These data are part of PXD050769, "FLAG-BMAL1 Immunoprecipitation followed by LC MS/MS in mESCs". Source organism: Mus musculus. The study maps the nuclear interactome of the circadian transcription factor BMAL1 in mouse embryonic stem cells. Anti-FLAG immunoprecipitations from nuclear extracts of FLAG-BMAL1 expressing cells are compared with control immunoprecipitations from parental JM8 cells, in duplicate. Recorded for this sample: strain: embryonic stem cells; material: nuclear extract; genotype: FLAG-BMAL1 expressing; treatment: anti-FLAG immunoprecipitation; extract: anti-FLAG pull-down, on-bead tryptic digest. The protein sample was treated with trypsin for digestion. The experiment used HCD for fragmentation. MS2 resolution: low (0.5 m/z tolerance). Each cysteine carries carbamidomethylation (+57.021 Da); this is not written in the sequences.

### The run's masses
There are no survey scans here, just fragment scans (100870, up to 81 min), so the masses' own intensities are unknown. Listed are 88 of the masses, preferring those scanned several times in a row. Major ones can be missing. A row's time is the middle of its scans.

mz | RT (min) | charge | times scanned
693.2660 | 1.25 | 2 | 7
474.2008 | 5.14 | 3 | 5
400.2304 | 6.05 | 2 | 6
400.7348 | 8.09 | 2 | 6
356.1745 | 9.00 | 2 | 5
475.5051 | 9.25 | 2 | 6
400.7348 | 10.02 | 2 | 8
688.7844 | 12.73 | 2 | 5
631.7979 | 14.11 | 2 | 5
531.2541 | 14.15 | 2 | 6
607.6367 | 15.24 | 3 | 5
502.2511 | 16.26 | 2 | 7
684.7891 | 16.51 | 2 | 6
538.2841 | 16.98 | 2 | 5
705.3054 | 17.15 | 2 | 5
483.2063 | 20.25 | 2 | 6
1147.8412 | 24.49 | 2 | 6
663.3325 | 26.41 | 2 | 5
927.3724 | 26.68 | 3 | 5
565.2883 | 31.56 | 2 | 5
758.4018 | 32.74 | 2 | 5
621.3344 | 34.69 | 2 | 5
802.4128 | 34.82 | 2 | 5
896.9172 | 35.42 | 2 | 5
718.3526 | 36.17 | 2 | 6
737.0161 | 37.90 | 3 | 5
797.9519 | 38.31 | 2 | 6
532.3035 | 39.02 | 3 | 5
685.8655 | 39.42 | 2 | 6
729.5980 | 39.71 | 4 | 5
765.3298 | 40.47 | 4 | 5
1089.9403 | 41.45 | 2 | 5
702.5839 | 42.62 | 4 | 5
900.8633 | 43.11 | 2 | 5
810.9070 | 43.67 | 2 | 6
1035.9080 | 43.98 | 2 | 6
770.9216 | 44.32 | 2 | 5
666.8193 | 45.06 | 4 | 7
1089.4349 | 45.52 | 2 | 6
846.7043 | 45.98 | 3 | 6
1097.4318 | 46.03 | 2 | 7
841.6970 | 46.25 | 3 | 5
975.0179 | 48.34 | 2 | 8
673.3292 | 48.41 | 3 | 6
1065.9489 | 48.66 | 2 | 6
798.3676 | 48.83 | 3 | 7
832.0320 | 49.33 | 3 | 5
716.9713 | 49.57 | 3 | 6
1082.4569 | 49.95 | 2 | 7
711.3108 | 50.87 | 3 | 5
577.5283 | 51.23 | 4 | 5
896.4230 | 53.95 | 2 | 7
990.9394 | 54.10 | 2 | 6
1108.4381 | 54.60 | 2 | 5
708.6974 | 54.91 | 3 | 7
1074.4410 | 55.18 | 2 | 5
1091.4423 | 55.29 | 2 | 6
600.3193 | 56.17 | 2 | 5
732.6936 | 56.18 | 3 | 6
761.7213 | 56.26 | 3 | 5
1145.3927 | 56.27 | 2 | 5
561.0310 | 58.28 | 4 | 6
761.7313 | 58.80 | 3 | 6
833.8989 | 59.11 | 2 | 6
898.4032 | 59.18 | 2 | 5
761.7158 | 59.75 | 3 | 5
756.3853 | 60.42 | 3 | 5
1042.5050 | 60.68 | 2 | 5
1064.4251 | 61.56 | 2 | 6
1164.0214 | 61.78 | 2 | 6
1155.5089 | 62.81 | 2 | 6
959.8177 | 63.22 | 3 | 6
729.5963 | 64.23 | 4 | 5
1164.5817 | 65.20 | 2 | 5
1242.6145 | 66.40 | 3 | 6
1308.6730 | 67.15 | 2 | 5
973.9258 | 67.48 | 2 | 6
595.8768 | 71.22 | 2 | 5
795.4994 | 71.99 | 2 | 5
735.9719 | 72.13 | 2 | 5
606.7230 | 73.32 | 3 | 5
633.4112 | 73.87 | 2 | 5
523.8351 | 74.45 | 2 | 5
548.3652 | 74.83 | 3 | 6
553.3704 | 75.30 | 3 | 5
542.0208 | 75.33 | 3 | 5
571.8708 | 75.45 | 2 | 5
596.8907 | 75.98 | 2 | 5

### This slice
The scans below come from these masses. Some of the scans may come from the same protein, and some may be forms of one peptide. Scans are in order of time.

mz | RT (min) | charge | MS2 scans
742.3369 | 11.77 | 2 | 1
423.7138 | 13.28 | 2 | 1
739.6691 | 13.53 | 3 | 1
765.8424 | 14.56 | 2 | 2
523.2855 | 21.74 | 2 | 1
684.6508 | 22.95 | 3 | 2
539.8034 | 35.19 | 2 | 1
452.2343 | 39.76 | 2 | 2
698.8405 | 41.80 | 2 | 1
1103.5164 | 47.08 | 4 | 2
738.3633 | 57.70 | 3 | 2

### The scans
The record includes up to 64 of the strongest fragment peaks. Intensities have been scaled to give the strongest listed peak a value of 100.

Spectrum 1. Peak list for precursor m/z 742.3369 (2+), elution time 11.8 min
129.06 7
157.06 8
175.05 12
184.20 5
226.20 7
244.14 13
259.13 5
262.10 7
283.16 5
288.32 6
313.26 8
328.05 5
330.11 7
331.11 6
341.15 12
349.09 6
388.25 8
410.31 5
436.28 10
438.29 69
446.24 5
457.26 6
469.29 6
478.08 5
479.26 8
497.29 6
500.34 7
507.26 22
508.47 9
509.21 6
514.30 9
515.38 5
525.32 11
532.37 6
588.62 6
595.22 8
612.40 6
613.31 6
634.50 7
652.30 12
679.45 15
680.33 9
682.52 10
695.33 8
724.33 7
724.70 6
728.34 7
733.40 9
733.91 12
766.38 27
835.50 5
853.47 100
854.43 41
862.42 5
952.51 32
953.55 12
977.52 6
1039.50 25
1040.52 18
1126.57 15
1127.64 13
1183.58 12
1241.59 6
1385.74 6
ID: VGSGGSSVSSGDASSSR
P(correct): 0.99
Alternative assignments: none
Ions assigned:
129.06: a2
157.06: b2
175.05: y1
226.20: b3-H2O
244.14: b3
262.10: y2
283.16: b4-H2O
349.09: y3
436.28: y4
507.26: y5
514.30: b7-H2O
532.37: b7
613.31: b8-H2O
679.45: y7
733.40: precursor-H2O^2
766.38: y8
835.50: y9-H2O
853.47: y9
854.43: y9 13C
862.42: b11
952.51: y10
953.55: y10 13C
977.52: b12
1039.50: y11
1040.52: y11 13C
1126.57: y12
1127.64: y12 13C
1183.58: y13

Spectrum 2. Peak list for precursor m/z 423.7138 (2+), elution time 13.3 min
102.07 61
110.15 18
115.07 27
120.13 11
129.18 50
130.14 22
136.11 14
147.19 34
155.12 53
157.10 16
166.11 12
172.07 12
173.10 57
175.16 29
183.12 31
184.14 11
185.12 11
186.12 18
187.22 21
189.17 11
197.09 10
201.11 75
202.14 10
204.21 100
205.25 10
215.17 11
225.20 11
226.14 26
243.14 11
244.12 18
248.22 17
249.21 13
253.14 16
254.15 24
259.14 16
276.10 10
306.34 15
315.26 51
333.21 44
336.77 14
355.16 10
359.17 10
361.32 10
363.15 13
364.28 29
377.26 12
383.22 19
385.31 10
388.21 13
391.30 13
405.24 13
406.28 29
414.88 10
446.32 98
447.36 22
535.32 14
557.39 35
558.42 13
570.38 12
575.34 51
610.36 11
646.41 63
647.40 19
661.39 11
ID: EAAELEGK
P(correct): 0.99
Alternative assignments: none
Ions assigned:
102.07: a1
129.18: y1-H2O
147.19: y1
173.10: a2
183.12: b2-H2O
201.11: b2
204.21: y2
244.12: a3
254.15: b3-H2O
333.21: y3
383.22: b4-H2O
414.88: precursor-H2O^2
446.32: y4
447.36: y4 13C
575.34: y5
646.41: y6
647.40: y6 13C

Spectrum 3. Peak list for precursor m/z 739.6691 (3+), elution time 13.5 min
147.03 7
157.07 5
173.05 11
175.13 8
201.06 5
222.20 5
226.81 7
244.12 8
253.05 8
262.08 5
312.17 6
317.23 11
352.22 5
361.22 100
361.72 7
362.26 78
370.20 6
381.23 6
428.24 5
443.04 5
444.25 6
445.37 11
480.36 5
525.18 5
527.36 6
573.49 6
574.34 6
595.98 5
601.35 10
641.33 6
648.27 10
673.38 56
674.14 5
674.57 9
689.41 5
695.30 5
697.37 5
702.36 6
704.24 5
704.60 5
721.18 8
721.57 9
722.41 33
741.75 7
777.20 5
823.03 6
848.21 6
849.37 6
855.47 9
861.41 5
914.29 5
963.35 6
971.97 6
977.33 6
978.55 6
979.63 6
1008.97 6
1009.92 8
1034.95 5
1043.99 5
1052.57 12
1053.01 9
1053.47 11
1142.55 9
ID: ISEDETERN(deam)GDDGTHDKGLK
P(correct): 0.90
Alternative assignments: none
Ions assigned:
147.03: y1
173.05: a2
201.06: b2
312.17: b3-H2O
317.23: y3
445.37: y4
697.37: y6
855.47: y8
979.63: b18^2
1008.97: y18^2
1052.57: y19^2
1142.55: y11

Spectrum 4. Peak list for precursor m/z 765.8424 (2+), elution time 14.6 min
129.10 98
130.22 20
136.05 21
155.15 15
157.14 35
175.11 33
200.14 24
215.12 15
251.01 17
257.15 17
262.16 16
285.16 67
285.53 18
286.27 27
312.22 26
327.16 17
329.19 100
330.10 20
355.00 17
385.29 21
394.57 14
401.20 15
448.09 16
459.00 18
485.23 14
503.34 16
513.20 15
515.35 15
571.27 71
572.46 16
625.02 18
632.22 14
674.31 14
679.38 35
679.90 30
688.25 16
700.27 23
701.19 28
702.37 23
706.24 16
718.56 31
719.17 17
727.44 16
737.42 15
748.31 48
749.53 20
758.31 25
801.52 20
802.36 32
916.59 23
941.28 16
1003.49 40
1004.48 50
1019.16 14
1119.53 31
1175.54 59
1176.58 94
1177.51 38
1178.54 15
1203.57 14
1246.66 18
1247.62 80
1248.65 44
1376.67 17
ID: GVQAGN(deam)SDTEGGQPGR
P(correct): 0.95
Alternative assignments: none
Ions assigned:
129.10: a2
157.14: b2
175.11: y1
215.12: y2-NH3
257.15: a3
285.16: b3
312.22: y3-NH3
329.19: y3
385.29: a5
401.20: y8^2
459.00: y9^2
571.27: y6
572.46: y6 13C
700.27: y7
737.42: y15^2
801.52: y8
1003.49: y10
1175.54: y12
1246.66: y13

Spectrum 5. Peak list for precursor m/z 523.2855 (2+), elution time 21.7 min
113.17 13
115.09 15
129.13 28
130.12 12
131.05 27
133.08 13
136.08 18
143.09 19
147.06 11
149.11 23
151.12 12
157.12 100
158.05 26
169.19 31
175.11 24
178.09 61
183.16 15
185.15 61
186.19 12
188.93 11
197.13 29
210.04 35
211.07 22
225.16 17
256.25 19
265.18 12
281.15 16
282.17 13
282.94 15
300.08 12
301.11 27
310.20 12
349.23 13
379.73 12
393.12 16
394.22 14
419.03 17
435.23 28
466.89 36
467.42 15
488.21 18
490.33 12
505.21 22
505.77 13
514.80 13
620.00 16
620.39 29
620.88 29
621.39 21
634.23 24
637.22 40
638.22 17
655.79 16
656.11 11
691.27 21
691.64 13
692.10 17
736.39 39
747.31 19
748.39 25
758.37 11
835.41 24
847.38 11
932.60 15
ID: IPVVSSSSNR
P(correct): 0.99
Alternative assignments: none
Ions assigned:
157.12: y1-H2O
175.11: y1
183.16: a2
310.20: b3
466.89: y9^2
637.22: y6
638.22: y6 13C
736.39: y7
835.41: y8
932.60: y9

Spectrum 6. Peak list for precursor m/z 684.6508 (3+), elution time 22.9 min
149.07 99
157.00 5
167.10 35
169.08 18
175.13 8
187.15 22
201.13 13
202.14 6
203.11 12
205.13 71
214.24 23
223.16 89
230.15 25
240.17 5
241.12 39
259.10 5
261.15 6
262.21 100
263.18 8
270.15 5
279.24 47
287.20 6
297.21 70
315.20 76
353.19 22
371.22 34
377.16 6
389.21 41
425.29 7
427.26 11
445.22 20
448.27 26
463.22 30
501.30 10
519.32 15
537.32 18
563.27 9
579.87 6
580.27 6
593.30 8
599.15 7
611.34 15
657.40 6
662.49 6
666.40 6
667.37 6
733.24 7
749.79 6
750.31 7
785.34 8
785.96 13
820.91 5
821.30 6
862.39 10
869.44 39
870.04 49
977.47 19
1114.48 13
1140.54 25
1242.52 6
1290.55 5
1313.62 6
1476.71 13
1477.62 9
ID: VGSGGSSVSSGDASSSRHHHR as its M+1 isotope
P(correct): 0.40
Alternative assignments: none
Ions assigned:
175.13: y1
223.16: b6^2
427.26: b6-H2O
445.22: b6
733.24: b17^2
862.39: b11
977.47: b12

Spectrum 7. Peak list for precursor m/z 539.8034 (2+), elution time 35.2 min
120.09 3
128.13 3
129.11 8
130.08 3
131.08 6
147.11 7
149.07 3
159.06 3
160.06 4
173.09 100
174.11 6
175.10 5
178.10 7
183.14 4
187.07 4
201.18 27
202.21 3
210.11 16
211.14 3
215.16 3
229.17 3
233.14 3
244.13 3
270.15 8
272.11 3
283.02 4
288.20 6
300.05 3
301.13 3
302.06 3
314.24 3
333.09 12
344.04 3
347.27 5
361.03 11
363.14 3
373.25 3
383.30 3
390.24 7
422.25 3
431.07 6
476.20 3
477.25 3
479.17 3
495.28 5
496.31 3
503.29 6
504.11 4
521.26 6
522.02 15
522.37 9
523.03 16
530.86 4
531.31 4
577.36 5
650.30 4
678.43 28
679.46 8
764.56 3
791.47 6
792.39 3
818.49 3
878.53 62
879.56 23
ID: SISITTESLK
P(correct): 0.99
Alternative assignments: none
Ions assigned:
129.11: y1-H2O
147.11: y1
173.09: a2
183.14: b2-H2O
201.18: b2
270.15: b3-H2O
288.20: b3
347.27: y3
373.25: a4
383.30: b4-H2O
577.36: y5
678.43: y6
679.46: y6 13C
878.53: y8
879.56: y8 13C

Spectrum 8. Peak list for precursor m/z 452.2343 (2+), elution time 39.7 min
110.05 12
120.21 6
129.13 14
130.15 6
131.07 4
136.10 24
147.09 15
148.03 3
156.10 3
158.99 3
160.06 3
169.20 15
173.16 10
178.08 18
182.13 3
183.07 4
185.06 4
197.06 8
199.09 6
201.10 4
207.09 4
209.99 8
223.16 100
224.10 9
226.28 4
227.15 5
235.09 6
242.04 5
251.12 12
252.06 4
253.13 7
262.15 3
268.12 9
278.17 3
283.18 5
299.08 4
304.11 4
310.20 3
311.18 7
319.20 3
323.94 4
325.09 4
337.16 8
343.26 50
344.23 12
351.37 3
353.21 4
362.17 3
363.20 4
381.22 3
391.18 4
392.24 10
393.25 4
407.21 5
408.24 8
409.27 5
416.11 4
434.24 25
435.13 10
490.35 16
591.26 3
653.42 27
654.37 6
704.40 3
ID: SYYFPVK
P(correct): 0.85
Alternative assignments: none
Ions assigned:
129.13: y1-H2O
136.10: Imm-Y
147.09: y1
223.16: a2
251.12: b2
343.26: y3
490.35: y4
653.42: y5
654.37: y5 13C

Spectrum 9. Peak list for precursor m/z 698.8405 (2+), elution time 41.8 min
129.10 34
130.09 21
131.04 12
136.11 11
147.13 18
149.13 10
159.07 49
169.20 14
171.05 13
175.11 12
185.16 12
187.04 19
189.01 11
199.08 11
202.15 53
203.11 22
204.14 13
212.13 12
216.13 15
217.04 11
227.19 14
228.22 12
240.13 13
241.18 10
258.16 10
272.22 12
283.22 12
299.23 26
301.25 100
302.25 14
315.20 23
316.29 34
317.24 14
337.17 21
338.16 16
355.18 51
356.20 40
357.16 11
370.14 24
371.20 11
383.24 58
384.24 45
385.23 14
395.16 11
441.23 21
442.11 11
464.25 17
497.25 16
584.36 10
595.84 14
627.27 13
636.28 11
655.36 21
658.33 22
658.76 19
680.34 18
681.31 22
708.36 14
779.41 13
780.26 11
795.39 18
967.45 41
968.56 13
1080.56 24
ID: TSQLGDSPFYPGK
P(correct): 0.99
Alternative assignments: none
Ions assigned:
129.10: y1-H2O
136.11: Imm-Y
147.13: y1
171.05: b2-H2O
189.01: b2
204.14: y2
283.22: y3-H2O
299.23: b3-H2O
301.25: y3
355.18: y6^2
464.25: y4
584.36: b6-H2O
708.36: y6
795.39: y7
967.45: y9
968.56: y9 13C
1080.56: y10

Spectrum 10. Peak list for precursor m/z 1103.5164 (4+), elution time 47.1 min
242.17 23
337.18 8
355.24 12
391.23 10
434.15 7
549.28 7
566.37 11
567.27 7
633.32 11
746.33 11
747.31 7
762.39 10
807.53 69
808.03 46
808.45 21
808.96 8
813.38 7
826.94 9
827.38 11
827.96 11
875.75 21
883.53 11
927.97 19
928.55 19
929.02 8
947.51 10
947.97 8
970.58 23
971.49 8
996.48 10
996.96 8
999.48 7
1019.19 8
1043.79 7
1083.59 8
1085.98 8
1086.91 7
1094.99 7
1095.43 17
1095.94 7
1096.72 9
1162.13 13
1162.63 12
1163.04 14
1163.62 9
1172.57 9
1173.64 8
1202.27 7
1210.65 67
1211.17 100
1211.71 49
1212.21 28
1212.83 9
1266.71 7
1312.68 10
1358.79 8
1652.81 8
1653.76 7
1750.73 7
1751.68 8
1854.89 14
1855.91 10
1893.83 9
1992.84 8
ID: LQPEQGS(ph)PKKCEAEEAEPPAATQPQTSETQISHLLESER
P(correct): 0.70
Alternative assignments: none
Ions assigned:
242.17: b2
391.23: y3
633.32: y5
746.33: y6
747.31: y6 13C
807.53: y22^3
883.53: y7
927.97: y16^2
947.51: b9-H3PO4 or b17-H3PO4^2
970.58: y8
971.49: y8 13C
1083.59: y9
1162.13: y21^2
1210.65: y22^2
1312.68: y11
1854.89: y16
1855.91: y16 13C
1893.83: b17-H3PO4

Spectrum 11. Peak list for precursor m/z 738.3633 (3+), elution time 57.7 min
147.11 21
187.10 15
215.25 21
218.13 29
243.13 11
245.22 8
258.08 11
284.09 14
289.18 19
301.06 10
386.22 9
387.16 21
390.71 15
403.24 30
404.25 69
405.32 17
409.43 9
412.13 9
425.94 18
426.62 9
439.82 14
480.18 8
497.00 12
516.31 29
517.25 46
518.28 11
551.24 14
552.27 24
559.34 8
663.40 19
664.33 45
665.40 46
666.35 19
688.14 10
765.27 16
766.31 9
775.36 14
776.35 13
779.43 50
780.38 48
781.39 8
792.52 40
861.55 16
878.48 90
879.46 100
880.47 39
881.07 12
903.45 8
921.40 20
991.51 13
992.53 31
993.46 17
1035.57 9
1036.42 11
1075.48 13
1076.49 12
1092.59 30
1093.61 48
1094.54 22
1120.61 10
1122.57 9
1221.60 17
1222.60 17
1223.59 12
ID: LGEHNIN(deam)VLEGNEQFVNSAK
P(correct): 0.65
Alternative assignments: LGEHNIDVLEGGEQFIDAEK [0.30]
Ions assigned for the first candidate:
147.11: y1
218.13: y2
439.82: b8^2
518.28: y5
551.24: b5
664.33: b6
665.40: y6
666.35: y6 13C
779.43: b7
878.48: b8
991.51: b9
1036.42: y9
1093.61: y10
1094.54: y10 13C
1120.61: b10
1222.60: y11
1223.59: y11 13C

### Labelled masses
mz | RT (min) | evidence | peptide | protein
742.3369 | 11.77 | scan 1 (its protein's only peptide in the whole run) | VGSGGSSVSSGDASSSR | Trim41 (rests on one peptide)
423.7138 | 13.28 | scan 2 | EAAELEGK | a variant or close relative of Acin1
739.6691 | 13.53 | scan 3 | ISEDETERN(deam)GDDGTHDKGLK | Acin1
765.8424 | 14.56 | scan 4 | GVQAGN(deam)SDTEGGQPGR | Acin1
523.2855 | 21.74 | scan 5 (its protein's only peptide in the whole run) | IPVVSSSSNR | S100pbp (rests on one peptide)
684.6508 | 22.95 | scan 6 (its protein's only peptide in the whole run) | VGSGGSSVSSGDASSSRHHHR as its M+1 isotope (only a guess) | Trim41, if the peptide is right (rests on one peptide)
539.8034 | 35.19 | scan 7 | SISITTESLK | Acin1
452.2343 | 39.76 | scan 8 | SYYFPVK | Sf3b3
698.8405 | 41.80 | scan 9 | TSQLGDSPFYPGK | Nup153
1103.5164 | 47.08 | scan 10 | LQPEQGS(ph)PKKCEAEEAEPPAATQPQTSETQISHLLESER (uncertain) | Acin1, if the peptide is right
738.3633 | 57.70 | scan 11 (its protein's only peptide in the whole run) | LGEHNIN(deam)VLEGNEQFVNSAK (uncertain) | Try4 (or a close relative), if the peptide is right (rests on one peptide)

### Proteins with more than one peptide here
- Scans 2, 3, 4 and 7: 4 peptides of Apoptotic chromatin condensation inducer in the nucleus (Acin1, Q9JIX8) or of its close relatives. Scan 10 may belong here too.